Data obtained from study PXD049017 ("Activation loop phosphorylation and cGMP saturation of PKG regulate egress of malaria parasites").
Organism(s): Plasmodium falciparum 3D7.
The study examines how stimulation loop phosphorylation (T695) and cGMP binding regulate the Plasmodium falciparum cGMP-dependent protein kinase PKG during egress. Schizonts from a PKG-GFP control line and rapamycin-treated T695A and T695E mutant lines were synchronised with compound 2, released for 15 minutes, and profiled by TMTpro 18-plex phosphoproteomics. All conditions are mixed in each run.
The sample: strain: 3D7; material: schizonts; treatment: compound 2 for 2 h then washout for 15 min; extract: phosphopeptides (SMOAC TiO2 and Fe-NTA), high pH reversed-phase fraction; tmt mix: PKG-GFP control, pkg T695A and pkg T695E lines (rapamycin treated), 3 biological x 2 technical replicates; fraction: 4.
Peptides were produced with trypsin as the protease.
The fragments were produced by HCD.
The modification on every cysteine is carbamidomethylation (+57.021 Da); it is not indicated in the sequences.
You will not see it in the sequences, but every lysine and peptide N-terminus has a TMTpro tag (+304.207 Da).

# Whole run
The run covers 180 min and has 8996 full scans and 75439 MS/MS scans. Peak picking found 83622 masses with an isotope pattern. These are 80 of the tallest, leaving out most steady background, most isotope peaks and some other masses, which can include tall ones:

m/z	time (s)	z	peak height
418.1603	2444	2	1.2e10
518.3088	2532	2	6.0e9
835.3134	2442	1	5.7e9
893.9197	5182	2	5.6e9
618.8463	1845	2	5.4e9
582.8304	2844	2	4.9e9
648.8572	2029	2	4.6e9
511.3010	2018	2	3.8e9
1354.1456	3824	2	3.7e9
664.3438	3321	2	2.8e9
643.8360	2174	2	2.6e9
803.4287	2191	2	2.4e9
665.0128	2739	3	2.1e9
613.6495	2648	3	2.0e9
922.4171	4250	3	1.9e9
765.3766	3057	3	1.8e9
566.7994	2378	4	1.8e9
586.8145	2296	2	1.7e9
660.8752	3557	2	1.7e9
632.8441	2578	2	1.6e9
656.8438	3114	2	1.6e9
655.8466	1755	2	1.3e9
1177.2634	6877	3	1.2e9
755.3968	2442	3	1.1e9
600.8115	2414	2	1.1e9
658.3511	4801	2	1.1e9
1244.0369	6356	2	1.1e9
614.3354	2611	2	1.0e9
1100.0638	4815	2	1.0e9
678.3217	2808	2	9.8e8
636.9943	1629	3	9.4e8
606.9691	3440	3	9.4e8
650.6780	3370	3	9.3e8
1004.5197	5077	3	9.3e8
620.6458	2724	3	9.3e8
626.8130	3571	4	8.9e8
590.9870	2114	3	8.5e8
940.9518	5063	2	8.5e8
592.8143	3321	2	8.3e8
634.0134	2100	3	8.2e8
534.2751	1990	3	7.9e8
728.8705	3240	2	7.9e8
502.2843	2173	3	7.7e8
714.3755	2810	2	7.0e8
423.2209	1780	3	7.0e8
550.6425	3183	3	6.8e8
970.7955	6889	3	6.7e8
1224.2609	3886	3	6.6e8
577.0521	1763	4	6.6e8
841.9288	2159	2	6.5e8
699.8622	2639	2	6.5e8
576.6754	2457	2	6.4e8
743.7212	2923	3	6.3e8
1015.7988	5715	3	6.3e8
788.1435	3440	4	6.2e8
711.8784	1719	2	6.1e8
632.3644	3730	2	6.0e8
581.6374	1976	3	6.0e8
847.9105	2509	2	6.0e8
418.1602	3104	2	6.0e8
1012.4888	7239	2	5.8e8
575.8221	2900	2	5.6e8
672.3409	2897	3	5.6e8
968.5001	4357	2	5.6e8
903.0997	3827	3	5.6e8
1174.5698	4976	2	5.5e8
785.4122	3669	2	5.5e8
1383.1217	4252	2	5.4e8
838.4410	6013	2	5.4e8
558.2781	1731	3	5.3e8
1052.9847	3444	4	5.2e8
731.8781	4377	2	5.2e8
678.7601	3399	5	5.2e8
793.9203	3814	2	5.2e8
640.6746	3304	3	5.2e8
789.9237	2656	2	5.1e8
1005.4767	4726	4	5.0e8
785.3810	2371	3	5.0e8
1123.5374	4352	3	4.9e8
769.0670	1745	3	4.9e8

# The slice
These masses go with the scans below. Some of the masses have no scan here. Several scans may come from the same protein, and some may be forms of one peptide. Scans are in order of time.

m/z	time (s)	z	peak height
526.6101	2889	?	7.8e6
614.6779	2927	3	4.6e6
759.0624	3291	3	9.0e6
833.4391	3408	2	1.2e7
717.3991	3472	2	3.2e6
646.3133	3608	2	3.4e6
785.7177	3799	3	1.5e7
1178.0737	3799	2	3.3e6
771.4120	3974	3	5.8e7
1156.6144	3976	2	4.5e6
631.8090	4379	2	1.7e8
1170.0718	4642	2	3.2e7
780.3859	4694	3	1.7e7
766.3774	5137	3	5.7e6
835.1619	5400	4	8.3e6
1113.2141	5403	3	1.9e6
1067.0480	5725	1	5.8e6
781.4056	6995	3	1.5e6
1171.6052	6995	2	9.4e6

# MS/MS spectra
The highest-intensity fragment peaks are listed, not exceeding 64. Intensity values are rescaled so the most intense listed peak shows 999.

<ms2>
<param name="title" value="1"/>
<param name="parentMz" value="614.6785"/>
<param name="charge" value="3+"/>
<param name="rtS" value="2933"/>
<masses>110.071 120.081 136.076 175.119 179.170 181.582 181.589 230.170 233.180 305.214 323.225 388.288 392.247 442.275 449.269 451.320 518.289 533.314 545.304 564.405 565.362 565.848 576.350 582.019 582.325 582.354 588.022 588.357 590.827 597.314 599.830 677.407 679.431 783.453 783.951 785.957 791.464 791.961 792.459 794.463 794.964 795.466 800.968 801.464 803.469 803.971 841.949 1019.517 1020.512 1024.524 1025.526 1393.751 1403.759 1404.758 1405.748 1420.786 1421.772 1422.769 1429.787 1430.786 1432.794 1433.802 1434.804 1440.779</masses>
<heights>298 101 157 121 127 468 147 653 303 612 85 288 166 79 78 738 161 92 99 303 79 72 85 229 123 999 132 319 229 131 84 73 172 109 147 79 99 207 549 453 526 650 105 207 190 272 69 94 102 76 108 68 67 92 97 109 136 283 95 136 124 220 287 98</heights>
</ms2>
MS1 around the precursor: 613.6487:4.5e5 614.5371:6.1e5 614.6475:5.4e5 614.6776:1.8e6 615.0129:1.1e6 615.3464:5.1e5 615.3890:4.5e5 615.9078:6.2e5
Ion assignments: intact tag (305.214); b1 (392.247); b2 (449.269); y1 (451.320); b3-H3PO4 (518.289); b5-H3PO4(2+) (533.314); y2 (564.405); p-H3PO4(3+) (582.019); b6-H3PO4(2+) (590.827); y3 (679.431); y4 (794.463); y6 (1393.751)
Sequence: SGS[Phospho]KDDIK - 99%
Source protein: Acyl-CoA synthetase (PF3D7_1200700, Q8I638)

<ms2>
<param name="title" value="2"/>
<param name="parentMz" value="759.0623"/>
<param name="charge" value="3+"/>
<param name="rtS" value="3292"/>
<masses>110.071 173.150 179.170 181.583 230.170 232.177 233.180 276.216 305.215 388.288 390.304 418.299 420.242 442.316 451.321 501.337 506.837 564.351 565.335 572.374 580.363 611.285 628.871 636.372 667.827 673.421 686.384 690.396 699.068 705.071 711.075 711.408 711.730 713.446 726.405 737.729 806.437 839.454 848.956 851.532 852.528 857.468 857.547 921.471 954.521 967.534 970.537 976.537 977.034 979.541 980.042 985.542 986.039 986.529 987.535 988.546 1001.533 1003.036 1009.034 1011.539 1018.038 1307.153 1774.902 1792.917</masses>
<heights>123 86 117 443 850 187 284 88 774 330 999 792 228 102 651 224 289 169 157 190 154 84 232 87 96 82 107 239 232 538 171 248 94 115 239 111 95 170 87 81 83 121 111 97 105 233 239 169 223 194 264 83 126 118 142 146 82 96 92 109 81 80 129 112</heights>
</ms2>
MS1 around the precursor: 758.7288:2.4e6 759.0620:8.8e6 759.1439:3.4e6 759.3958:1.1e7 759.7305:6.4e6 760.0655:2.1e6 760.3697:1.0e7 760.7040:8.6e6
Ion assignments: intact tag (305.215); a1 (390.304); b1 (418.299); y2(2+) (442.316); y1 (451.321); b2-CH4SO (501.337); y3(2+) (506.837); y4(2+) (564.351); b2 (565.335); b3-CH4SO (572.374); y5(2+) (628.871); b3 (636.372); b4-CH4SO (673.421); y6(2+) (686.384); p-H3PO4(3+) (726.405); p-CH4SO(3+) (737.729); b5-H3PO4 (806.437); b6-H3PO4 (921.471)
Sequence: IM[Oxidation]ATS[Phospho]DEDEKK - 65% or IM[Oxidation]AT[Phospho]SDEDEKK - 30%
Localization is not certain.
Source protein: GPN-loop GTPase 2 (PF3D7_0917700, Q8I2X6)

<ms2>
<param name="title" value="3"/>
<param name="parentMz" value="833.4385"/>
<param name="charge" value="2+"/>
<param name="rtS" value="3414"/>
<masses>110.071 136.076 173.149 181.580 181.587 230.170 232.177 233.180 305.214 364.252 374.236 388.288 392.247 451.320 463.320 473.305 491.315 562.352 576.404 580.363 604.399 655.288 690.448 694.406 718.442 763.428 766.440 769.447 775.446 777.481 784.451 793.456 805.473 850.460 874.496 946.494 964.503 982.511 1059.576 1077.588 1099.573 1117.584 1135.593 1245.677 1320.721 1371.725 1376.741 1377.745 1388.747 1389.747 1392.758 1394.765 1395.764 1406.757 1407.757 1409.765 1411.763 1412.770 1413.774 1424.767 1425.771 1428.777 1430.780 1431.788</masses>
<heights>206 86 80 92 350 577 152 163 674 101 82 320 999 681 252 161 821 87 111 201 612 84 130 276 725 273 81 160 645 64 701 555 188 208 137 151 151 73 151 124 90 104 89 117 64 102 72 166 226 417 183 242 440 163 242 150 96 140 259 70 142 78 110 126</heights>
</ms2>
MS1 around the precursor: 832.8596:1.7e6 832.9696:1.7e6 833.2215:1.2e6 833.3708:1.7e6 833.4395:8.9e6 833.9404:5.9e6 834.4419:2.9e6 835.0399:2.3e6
Ion assignments: intact tag (305.214); a1 (364.252); b1 (392.247); y1 (451.320); a2 (463.320); b2-H2O (473.305); b2 (491.315); y2-H2O (562.352); a3 (576.404); y2 (580.363); b3 (604.399); a4 (690.448); y3 (694.406); b4 (718.442); y4-H3PO4 (763.428); a5 (777.481); p-H3PO4(2+) (784.451); b5 (805.473); y5-H3PO4 (850.460); b6-H3PO4 (874.496); y6-H3PO4 (964.503); y7-H3PO4 (1077.588); b8-H3PO4 (1117.584)
Sequence: SVLNSS[Phospho]NEK - 99%
Source protein: Uncharacterized protein (PF3D7_0111400, B9ZSI9)

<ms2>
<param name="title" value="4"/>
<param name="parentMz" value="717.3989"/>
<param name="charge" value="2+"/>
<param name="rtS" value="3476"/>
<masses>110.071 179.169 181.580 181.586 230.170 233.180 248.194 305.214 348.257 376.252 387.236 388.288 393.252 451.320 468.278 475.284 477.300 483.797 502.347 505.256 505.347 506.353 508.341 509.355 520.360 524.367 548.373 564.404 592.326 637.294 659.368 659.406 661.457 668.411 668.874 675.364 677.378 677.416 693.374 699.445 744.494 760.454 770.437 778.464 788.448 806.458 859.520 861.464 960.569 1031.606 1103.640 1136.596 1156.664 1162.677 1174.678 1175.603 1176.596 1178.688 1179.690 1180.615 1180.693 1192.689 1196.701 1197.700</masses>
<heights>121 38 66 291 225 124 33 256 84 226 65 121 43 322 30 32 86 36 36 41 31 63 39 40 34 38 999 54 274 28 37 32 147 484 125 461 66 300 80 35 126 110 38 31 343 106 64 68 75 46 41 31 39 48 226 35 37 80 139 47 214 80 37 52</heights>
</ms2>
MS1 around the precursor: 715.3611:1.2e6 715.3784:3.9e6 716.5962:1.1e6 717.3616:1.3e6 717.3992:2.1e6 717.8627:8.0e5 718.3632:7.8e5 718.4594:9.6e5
Ion assignments: intact tag (305.214); a1 (348.257); b1 (376.252); y1 (451.320); b2 (477.300); y2 (548.373); b3 (592.326); y3 (661.457); p-H3PO4(2+) (668.411); b4-H3PO4 (675.364); y4-H3PO4 (744.494); b5-H3PO4 (788.448); y5-H3PO4 (859.520); y6-H3PO4 (960.569)
Sequence: ATDT[Phospho]IPK - 90% or ATDT[Phospho]LPK - 5%
Mass alone cannot separate the I and L versions.
Source protein: Acyl-CoA synthetase (PF3D7_1200700, Q8I638)

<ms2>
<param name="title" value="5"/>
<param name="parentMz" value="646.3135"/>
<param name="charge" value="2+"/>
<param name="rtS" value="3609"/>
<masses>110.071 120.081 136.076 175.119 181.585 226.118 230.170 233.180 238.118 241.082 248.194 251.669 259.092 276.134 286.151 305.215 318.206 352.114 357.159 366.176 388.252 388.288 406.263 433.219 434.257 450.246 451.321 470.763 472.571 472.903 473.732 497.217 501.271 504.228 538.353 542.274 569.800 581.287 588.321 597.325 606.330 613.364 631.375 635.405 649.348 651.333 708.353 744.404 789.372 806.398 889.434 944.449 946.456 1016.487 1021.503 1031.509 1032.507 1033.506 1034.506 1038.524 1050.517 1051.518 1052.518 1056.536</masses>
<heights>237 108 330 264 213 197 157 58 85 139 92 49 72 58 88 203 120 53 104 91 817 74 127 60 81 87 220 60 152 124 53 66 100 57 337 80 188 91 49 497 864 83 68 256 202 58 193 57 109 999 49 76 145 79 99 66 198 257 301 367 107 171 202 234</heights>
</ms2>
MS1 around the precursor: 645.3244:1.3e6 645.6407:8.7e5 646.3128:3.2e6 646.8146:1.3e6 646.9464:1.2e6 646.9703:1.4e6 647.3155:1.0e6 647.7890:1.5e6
Ion assignments: imm. F (120.081); y1 (175.119); y2-NH3 (286.151); intact tag (305.215); internal PQM (357.159); y3-NH3 (433.219); y3 (450.246); internal PQMF (504.228); y4 (581.287); p-H3PO4(2+) (597.325); b3-H3PO4 (613.364); b4-H3PO4 (744.404); y6-NH3 (789.372); y6 (806.398)
Sequence: T[Phospho]PQMFQR - 99%
Source protein: Inner membrane complex protein 1g, putative (PF3D7_0525800, Q8I3K7)

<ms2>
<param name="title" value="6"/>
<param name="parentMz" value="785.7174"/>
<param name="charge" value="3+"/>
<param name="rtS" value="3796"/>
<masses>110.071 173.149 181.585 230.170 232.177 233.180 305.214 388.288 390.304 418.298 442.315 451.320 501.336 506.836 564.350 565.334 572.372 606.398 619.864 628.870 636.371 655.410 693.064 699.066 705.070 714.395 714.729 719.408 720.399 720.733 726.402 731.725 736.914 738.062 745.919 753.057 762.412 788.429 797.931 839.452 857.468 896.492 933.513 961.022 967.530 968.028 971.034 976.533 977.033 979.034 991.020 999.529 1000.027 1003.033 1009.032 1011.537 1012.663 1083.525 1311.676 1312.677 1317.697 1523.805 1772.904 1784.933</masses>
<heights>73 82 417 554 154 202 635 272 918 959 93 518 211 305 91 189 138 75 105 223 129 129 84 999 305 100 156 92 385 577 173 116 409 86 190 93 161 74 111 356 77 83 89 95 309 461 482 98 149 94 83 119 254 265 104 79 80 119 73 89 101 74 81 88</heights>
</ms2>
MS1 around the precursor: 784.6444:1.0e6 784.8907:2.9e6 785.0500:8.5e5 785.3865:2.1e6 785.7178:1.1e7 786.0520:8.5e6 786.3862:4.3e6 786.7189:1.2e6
Ion assignments: intact tag (305.214); a1 (390.304); b1 (418.298); y2(2+) (442.315); y1 (451.320); b2-CH4SO (501.336); y3(2+) (506.836); y4(2+) (564.350); b2 (565.334); b3-CH4SO (572.372); y5-H2O(2+) (619.864); y5(2+) (628.870); b3 (636.371); b4-H3PO4 (719.408); p-H3PO4(3+) (753.057); y3 (1012.663)
Sequence: IM[Oxidation]AT[Phospho]S[Phospho]DEDEKK - 99%
Source protein: GPN-loop GTPase 2 (PF3D7_0917700, Q8I2X6)

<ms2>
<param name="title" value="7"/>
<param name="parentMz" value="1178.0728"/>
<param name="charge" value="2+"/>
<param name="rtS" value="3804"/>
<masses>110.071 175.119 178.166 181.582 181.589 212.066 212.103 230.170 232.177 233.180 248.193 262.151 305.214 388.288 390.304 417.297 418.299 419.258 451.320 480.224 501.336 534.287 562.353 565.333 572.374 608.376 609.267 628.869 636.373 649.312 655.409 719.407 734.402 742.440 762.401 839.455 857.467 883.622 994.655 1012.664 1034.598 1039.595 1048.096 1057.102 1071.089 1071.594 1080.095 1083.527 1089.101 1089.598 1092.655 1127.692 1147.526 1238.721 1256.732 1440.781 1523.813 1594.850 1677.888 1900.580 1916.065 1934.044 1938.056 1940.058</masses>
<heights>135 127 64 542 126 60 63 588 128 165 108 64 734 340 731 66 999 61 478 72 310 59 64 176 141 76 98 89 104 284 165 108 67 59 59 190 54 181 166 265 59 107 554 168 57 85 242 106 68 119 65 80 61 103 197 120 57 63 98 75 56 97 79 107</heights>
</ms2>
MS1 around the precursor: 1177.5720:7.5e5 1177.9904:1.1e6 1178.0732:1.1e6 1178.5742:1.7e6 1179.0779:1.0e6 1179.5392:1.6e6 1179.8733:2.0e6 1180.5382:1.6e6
The same neutral mass as scan 6, at another charge and at about the same time. Recurring here: that scan's b1, b2, b3, y1, y3 and y5(2+).
Ion assignments: intact tag (305.214); a1 (390.304); b1 (418.299); y1 (451.320); b2-CH4SO (501.336); b2 (565.333); b3-CH4SO (572.374); a3 (608.376); y5(2+) (628.869); b3 (636.373); b4-H3PO4 (719.407); y2 (883.622); y3-H2O (994.655); y3 (1012.664); y4 (1127.692); y5-H2O (1238.721); y5 (1256.732); y7-H3PO4 (1440.781)
Sequence: IM[Oxidation]AT[Phospho]S[Phospho]DEDEKK - 99%
Source protein: GPN-loop GTPase 2 (PF3D7_0917700, Q8I2X6)

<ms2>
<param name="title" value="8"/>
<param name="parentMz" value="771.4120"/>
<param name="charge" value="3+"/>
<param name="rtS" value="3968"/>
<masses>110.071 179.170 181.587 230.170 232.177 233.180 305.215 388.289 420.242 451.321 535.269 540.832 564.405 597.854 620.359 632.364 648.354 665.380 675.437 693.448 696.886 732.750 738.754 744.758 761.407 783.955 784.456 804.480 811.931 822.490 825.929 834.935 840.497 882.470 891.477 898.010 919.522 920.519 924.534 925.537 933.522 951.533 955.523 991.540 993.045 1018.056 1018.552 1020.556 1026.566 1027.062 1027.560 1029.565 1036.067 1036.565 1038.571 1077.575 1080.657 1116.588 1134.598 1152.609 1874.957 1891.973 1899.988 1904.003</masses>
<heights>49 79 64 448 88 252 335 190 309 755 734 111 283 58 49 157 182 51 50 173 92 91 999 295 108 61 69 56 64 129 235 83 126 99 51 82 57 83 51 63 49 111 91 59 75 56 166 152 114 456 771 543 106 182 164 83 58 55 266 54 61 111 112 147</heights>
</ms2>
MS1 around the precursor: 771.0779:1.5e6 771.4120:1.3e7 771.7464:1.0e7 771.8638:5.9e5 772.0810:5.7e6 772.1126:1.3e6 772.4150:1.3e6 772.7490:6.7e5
Ion assignments: intact tag (305.215); b1 (420.242); y1 (451.321); b2 (535.269); b4(2+) (540.832); y2 (564.405); b6(2+) (597.854); a3 (620.359); b7-H3PO4(2+) (632.364); b3 (648.354); y3-H2O (675.437); y3 (693.448); b8-H3PO4(2+) (696.886); p-H3PO4(3+) (738.754); b9-H3PO4(2+) (761.407); y9-H3PO4(2+) (783.955); y9-H3PO4(2+) isotope (784.456); y4-H2O (804.480); y4 (822.490); b10-H3PO4(2+) (825.929); y10-H3PO4(2+) (840.497); b11-H3PO4(2+) (882.470); y11-H3PO4(2+) (898.010); y5-H2O (933.522); y5 (951.533); y6-H3PO4 (1020.556); y7-H3PO4 (1077.575); b4 (1080.657); y8-H3PO4 (1134.598)
Sequence: DDIKGGS[Phospho]EEEIK - 99%
Source protein: Acyl-CoA synthetase (PF3D7_1200700, Q8I638)

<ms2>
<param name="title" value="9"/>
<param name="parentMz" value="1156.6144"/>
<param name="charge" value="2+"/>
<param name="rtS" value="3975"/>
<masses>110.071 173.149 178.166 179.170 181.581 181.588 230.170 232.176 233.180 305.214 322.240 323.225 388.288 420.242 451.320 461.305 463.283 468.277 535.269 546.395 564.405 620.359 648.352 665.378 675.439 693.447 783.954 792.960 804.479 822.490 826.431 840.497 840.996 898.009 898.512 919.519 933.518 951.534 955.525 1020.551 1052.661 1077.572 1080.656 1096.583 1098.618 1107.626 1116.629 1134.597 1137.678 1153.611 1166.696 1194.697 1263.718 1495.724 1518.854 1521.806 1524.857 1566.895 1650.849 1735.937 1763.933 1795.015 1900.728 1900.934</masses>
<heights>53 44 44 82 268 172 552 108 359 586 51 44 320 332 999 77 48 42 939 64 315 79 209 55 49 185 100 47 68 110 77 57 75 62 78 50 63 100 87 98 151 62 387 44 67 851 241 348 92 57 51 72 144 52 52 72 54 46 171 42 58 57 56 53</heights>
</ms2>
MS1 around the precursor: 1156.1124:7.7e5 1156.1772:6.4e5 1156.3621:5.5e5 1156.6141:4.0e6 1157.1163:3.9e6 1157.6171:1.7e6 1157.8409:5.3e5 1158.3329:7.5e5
The same neutral mass as scan 8, at another charge and at about the same time. Recurring here: scan 8's b2, b3, b4, y1, y2, y3, y4 and y5.
Ion assignments: intact tag (305.214); b1 (420.242); y1 (451.320); b2 (535.269); y2-H2O (546.395); y2 (564.405); a3 (620.359); b3 (648.352); y3-H2O (675.439); y3 (693.447); y9-H3PO4(2+) (783.954); y4-H2O (804.479); y4 (822.490); y10-H3PO4(2+) (840.497); y10-H3PO4(2+) isotope (840.996); y11-H3PO4(2+) (898.009); y11-H3PO4(2+) isotope (898.512); y5-H2O (933.518); y5 (951.534); y6-H3PO4 (1020.551); a4 (1052.661); y7-H3PO4 (1077.572); b4 (1080.656); p-H3PO4(2+) (1107.626); y8-H3PO4 (1134.597); b5 (1137.678); a6 (1166.696); b6 (1194.697); b7-H3PO4 (1263.718); b9-H3PO4 (1521.806); y9-H3PO4 (1566.895); b10-H3PO4 (1650.849); b11-H3PO4 (1763.933); y11-H3PO4 (1795.015)
Sequence: DDIKGGS[Phospho]EEEIK - 99%
Source protein: Acyl-CoA synthetase (PF3D7_1200700, Q8I638)

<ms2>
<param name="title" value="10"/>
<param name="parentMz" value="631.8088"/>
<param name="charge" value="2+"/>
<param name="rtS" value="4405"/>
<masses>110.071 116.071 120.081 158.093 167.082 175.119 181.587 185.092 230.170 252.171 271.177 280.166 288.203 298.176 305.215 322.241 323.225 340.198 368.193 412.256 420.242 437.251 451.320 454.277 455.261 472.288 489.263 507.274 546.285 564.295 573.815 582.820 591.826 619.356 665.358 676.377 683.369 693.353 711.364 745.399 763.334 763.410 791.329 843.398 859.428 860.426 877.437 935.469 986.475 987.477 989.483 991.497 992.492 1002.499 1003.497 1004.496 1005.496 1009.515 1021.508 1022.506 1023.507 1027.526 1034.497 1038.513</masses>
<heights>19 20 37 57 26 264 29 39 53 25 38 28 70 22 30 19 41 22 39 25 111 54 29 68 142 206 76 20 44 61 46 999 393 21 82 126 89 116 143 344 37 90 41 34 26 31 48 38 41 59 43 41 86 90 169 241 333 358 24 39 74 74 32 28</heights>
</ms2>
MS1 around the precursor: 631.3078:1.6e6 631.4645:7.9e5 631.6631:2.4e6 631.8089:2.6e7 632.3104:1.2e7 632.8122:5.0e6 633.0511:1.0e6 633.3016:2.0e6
Ion assignments: imm. F (120.081); y1-NH3 (158.093); internal PS-H2O (167.082); y1 (175.119); internal PS (185.092); y2-NH3 (271.177); internal PSI-H2O (280.166); y2 (288.203); internal PSI (298.176); intact tag (305.215); b1 (420.242); y4-H2O (454.277); y4-NH3 (455.261); y4 (472.288); b2-H3PO4 (489.263); b3-H3PO4 (546.285); p-H3PO4(2+) (582.820); y5 (619.356); y6 (676.377); b4-H3PO4 (693.353); y7-H3PO4 (745.399); a4 (763.334); b4 (791.329); b6-H3PO4 (877.437)
Sequence: DS[Phospho]GFPSIR - 99%
Source protein: Inner membrane complex protein 1g, putative (PF3D7_0525800, Q8I3K7)

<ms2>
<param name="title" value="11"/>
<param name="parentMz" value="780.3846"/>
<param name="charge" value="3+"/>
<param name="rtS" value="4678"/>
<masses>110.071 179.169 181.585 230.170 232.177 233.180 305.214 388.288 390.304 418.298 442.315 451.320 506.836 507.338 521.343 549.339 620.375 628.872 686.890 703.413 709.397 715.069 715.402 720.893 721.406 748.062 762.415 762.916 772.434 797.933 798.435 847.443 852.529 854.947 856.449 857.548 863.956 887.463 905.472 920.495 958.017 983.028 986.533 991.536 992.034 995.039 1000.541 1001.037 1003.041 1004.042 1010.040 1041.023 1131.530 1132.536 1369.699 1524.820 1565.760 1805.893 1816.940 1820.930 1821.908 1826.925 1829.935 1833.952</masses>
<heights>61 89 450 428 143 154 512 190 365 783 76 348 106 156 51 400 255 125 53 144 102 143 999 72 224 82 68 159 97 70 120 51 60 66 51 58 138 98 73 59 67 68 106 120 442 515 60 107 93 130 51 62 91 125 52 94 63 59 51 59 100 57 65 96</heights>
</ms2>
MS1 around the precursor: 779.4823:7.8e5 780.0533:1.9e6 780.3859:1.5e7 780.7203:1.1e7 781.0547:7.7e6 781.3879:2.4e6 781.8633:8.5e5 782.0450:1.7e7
Relative to scan 6, the neutral mass is about 16.00 Da lighter. The peaks in common include that scan's b1, y1, y2(2+), y3(2+) and y5(2+). Shifted by that mass: scan 6's b2 to 549.339, b3 to 620.375.
Ion assignments: intact tag (305.214); a1 (390.304); b1 (418.298); y2(2+) (442.315); y1 (451.320); y3(2+) (506.836); a2 (521.343); b2 (549.339); b3 (620.375); y5(2+) (628.872); b4-H3PO4 (703.413); y7-H3PO4(2+) (720.893)
Sequence: IMAT[Phospho]S[Phospho]DEDEKK - 99%
Source protein: GPN-loop GTPase 2 (PF3D7_0917700, Q8I2X6)

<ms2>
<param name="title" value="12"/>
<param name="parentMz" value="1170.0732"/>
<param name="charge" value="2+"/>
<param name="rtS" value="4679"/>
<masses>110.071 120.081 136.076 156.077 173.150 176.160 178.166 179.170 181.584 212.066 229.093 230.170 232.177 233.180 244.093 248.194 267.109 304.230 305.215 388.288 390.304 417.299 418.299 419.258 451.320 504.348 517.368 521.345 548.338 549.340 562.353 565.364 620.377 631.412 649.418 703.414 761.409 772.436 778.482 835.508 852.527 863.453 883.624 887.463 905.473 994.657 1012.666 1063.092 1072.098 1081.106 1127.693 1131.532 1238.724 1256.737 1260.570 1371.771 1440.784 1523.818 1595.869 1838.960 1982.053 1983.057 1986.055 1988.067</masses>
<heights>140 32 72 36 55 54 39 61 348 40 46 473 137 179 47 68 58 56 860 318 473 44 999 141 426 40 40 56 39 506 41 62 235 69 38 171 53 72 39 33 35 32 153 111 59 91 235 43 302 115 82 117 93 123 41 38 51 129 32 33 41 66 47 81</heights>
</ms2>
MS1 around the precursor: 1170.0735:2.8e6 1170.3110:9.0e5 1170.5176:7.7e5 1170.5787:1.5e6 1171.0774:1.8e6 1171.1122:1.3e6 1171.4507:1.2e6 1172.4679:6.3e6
The same neutral mass as scan 11, in a different charge state and at about the same time. Recurring here: scan 11's b1, b2, b3 and y1.
Ion assignments: intact tag (305.215); a1 (390.304); b1 (418.299); y1 (451.320); a2 (521.345); b2 (549.340); internal EK (562.353); b3 (620.377); b4-H3PO4 (703.414); y2 (883.624); y3-H2O (994.657); y3 (1012.666); y4 (1127.693); y5-H2O (1238.724); y5 (1256.737); y6 (1371.771); y7-H3PO4 (1440.784)
Sequence: IMAT[Phospho]S[Phospho]DEDEKK - 99%
Source protein: GPN-loop GTPase 2 (PF3D7_0917700, Q8I2X6)

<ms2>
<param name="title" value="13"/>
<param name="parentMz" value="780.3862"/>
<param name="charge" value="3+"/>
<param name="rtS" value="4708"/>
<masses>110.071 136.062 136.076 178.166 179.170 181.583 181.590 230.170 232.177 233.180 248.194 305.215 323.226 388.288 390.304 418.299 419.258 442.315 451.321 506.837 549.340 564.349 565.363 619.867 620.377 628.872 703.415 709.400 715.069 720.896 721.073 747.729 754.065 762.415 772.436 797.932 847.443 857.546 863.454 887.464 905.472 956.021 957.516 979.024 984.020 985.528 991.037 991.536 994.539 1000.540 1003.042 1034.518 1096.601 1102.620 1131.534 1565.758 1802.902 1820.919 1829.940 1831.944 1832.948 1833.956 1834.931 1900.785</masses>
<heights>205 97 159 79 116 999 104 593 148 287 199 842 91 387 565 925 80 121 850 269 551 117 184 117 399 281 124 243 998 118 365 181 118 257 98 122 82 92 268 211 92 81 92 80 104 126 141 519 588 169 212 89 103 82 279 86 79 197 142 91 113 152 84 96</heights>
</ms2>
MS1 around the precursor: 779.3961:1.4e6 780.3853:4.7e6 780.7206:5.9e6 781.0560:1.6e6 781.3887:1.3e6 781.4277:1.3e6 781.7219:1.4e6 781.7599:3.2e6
The same precursor as scan 11 and at about the same time. The peaks in common include scan 11's b1, b2, b3, y1, y2(2+), y3(2+) and y5(2+).
Ion assignments: intact tag (305.215); a1 (390.304); b1 (418.299); y2(2+) (442.315); y1 (451.321); y3(2+) (506.837); b2 (549.340); y4(2+) (564.349); y5-H2O(2+) (619.867); b3 (620.377); y5(2+) (628.872); b4-H3PO4 (703.415); y7-H3PO4(2+) (720.896); p-H3PO4(3+) (747.729)
Sequence: IMAT[Phospho]S[Phospho]DEDEKK - 99%
Source protein: GPN-loop GTPase 2 (PF3D7_0917700, Q8I2X6)

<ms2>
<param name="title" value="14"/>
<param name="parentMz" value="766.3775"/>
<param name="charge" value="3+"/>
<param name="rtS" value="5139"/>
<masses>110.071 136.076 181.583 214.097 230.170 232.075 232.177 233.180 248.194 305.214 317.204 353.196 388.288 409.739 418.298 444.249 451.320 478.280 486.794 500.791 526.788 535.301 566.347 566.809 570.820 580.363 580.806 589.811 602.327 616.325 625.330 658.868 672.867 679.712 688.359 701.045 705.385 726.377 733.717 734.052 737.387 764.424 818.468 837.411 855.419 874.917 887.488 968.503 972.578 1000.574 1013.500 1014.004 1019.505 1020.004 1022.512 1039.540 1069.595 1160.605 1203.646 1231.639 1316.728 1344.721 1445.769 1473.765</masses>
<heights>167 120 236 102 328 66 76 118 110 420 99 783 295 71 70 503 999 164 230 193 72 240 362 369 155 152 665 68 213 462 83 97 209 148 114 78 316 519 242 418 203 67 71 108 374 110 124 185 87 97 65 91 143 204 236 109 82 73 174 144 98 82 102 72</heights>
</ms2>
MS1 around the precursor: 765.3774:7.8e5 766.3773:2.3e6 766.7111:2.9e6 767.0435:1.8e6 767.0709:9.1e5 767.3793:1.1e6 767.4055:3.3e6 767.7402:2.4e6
Ion assignments: internal CA (232.075); intact tag (305.214); b3(2+) (353.196); b4(2+) (409.739); b5-H3PO4(2+) (444.249); y1 (451.320); b6-H3PO4(2+) (500.791); y2 (566.347); b7-H3PO4(2+) (580.806); b8-H3PO4(2+) (616.325); b9-H3PO4(2+) (672.867); b3-NH3 (688.359); b3 (705.385); y3 (726.377); p-H3PO4(3+) (733.717); p-H3PO4(3+) isotope (734.052); b10-H3PO4(2+) (737.387); b4 (818.468); y4-H2O (837.411); y4 (855.419); b12-H3PO4(2+) (874.917); b5-H3PO4 (887.488); y5 (968.503); b6-H3PO4 (1000.574); y6-NH3 (1022.512); y6 (1039.540); b7-H3PO4 (1160.605); b8-H3PO4 (1231.639); b9-H3PO4 (1344.721); b10-H3PO4 (1473.765)
Sequence: REDIS[Phospho]LCALECDK - 99%
Source protein: Acyl-CoA synthetase (PF3D7_1200700, Q8I638)

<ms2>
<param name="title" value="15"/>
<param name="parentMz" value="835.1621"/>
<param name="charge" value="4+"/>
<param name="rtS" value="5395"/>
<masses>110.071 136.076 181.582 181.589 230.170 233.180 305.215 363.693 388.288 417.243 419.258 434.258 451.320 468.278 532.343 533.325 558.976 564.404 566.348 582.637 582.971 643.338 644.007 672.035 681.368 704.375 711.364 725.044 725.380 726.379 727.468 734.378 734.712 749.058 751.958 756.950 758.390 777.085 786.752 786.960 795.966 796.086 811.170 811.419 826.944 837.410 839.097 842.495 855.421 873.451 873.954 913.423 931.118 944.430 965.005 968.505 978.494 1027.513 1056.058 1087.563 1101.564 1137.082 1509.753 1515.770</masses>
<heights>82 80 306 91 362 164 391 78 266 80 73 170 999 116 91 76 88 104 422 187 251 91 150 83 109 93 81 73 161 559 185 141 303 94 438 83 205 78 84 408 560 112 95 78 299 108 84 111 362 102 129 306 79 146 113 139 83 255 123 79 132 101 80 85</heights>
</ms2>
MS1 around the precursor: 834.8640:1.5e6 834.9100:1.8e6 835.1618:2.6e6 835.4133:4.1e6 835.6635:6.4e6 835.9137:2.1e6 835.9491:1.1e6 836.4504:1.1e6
Against scan 14, this peptide measures about 1040.51 Da heavier. Shared peaks include scan 14's y1, y2, y3, y4 and y5. Shifted by that mass, divided by the ion's charge: that scan's b3(2+) to 873.451 (b9(2+) here).
Ion assignments: imm. Y (136.076); intact tag (305.215); y3(2+) (363.693); y1 (451.320); b1 (468.278); y2 (566.348); b9(3+) (582.637); b9(3+) isotope (582.971); b3 (711.364); y3 (726.379); y4-H2O (837.410); y4 (855.421); b9(2+) (873.451); b9(2+) isotope (873.954); b5 (913.423); y5 (968.505)
Sequence: YNESDKREDIS[Phospho]LCALECDK - 95%
Source protein: Acyl-CoA synthetase (PF3D7_1200700, Q8I638)

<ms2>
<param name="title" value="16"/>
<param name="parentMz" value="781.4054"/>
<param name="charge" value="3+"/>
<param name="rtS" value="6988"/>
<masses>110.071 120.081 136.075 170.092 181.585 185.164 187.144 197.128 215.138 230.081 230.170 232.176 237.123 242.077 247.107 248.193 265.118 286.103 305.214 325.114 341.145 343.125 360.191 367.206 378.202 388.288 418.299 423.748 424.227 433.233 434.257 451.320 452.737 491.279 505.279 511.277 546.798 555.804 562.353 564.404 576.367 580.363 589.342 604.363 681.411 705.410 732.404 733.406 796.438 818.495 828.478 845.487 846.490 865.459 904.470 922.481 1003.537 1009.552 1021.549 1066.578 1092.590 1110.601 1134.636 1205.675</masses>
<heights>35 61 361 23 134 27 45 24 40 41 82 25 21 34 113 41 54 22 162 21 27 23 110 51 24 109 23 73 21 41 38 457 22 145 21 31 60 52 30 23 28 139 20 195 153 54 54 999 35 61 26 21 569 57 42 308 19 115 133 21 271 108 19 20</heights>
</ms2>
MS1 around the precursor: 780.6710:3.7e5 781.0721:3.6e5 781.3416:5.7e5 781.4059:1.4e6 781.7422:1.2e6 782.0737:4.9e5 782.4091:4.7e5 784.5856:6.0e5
Ion assignments: imm. Y (136.075); internal TI-CO (187.144); internal TI-H2O (197.128); internal TI (215.138); internal YT-CO (237.123); internal YT-H2O (247.107); internal YT (265.118); intact tag (305.214); internal IYT-H2O (360.191); internal IYT (378.202); y5-H3PO4(2+) (433.233); y1 (451.320); b2 (491.279); y7-H3PO4(2+) (511.277); y2-H2O (562.353); a3 (576.367); y2 (580.363); b3 (604.363); y3 (681.411); a4 (705.410); b4 (733.406); y4 (796.438); a5 (818.495); b5-H2O (828.478); b5 (846.490); y5-H3PO4 (865.459); y6-H3PO4 (922.481); b6 (1009.552); y7-H3PO4 (1021.549); b7-H2O (1092.590); b7 (1110.601); y8-H3PO4 (1134.636); b8-H2O (1205.675)
Sequence: GEIEIYTIVGS[Phospho]DTEK - 98%
Source protein: Uncharacterized protein (PF3D7_0111400, B9ZSI9)

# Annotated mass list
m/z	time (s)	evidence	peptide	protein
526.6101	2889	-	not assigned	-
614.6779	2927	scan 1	SGS[Phospho]KDDIK	Acyl-CoA synthetase (Q8I638)
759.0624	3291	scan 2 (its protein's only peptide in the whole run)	IM[Oxidation]ATS[Phospho]DEDEKK (site uncertain)	GPN-loop GTPase 2 (Q8I2X6) (rests on one peptide)
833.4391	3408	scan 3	SVLNSS[Phospho]NEK	Uncharacterized protein (B9ZSI9)
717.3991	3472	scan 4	ATDT[Phospho]IPK	Acyl-CoA synthetase (Q8I638)
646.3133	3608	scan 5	T[Phospho]PQMFQR	Inner membrane complex protein 1g, putative (Q8I3K7)
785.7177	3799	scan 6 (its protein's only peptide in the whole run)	IM[Oxidation]AT[Phospho]S[Phospho]DEDEKK	GPN-loop GTPase 2 (Q8I2X6) (rests on one peptide)
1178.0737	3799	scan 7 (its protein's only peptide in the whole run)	IM[Oxidation]AT[Phospho]S[Phospho]DEDEKK	GPN-loop GTPase 2 (Q8I2X6) (rests on one peptide)
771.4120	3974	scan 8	DDIKGGS[Phospho]EEEIK	Acyl-CoA synthetase (Q8I638)
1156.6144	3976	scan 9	DDIKGGS[Phospho]EEEIK	Acyl-CoA synthetase (Q8I638)
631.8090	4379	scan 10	DS[Phospho]GFPSIR	Inner membrane complex protein 1g, putative (Q8I3K7)
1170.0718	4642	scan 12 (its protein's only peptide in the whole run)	IMAT[Phospho]S[Phospho]DEDEKK	GPN-loop GTPase 2 (Q8I2X6) (rests on one peptide)
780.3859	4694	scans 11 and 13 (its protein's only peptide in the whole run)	IMAT[Phospho]S[Phospho]DEDEKK	GPN-loop GTPase 2 (Q8I2X6) (rests on one peptide)
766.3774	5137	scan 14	REDIS[Phospho]LCALECDK	Acyl-CoA synthetase (Q8I638)
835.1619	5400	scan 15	YNESDKREDIS[Phospho]LCALECDK	Acyl-CoA synthetase (Q8I638)
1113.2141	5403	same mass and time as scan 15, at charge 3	YNESDKREDIS[Phospho]LCALECDK	Acyl-CoA synthetase (Q8I638)
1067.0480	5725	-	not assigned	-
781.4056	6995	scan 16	GEIEIYTIVGS[Phospho]DTEK	Uncharacterized protein (B9ZSI9)
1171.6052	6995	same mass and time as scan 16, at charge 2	GEIEIYTIVGS[Phospho]DTEK	Uncharacterized protein (B9ZSI9)

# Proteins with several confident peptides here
- Scans 1, 4, 8, 9, 14 and 15: 5 peptides of Acyl-CoA synthetase (PF3D7_1200700, Q8I638). These scans cover residues 237-255, 528-534, 769-776 and 813-824 of its 926 residues.
- Scans 3 and 16: 2 peptides of Uncharacterized protein (PF3D7_0111400, B9ZSI9). These scans cover residues 203-211 and 335-349 of its 718 residues.
- Scans 5 and 10: 2 peptides of Inner membrane complex protein 1g, putative (PF3D7_0525800, Q8I3K7). These scans cover residues 276-283 and 287-293 of its 300 residues.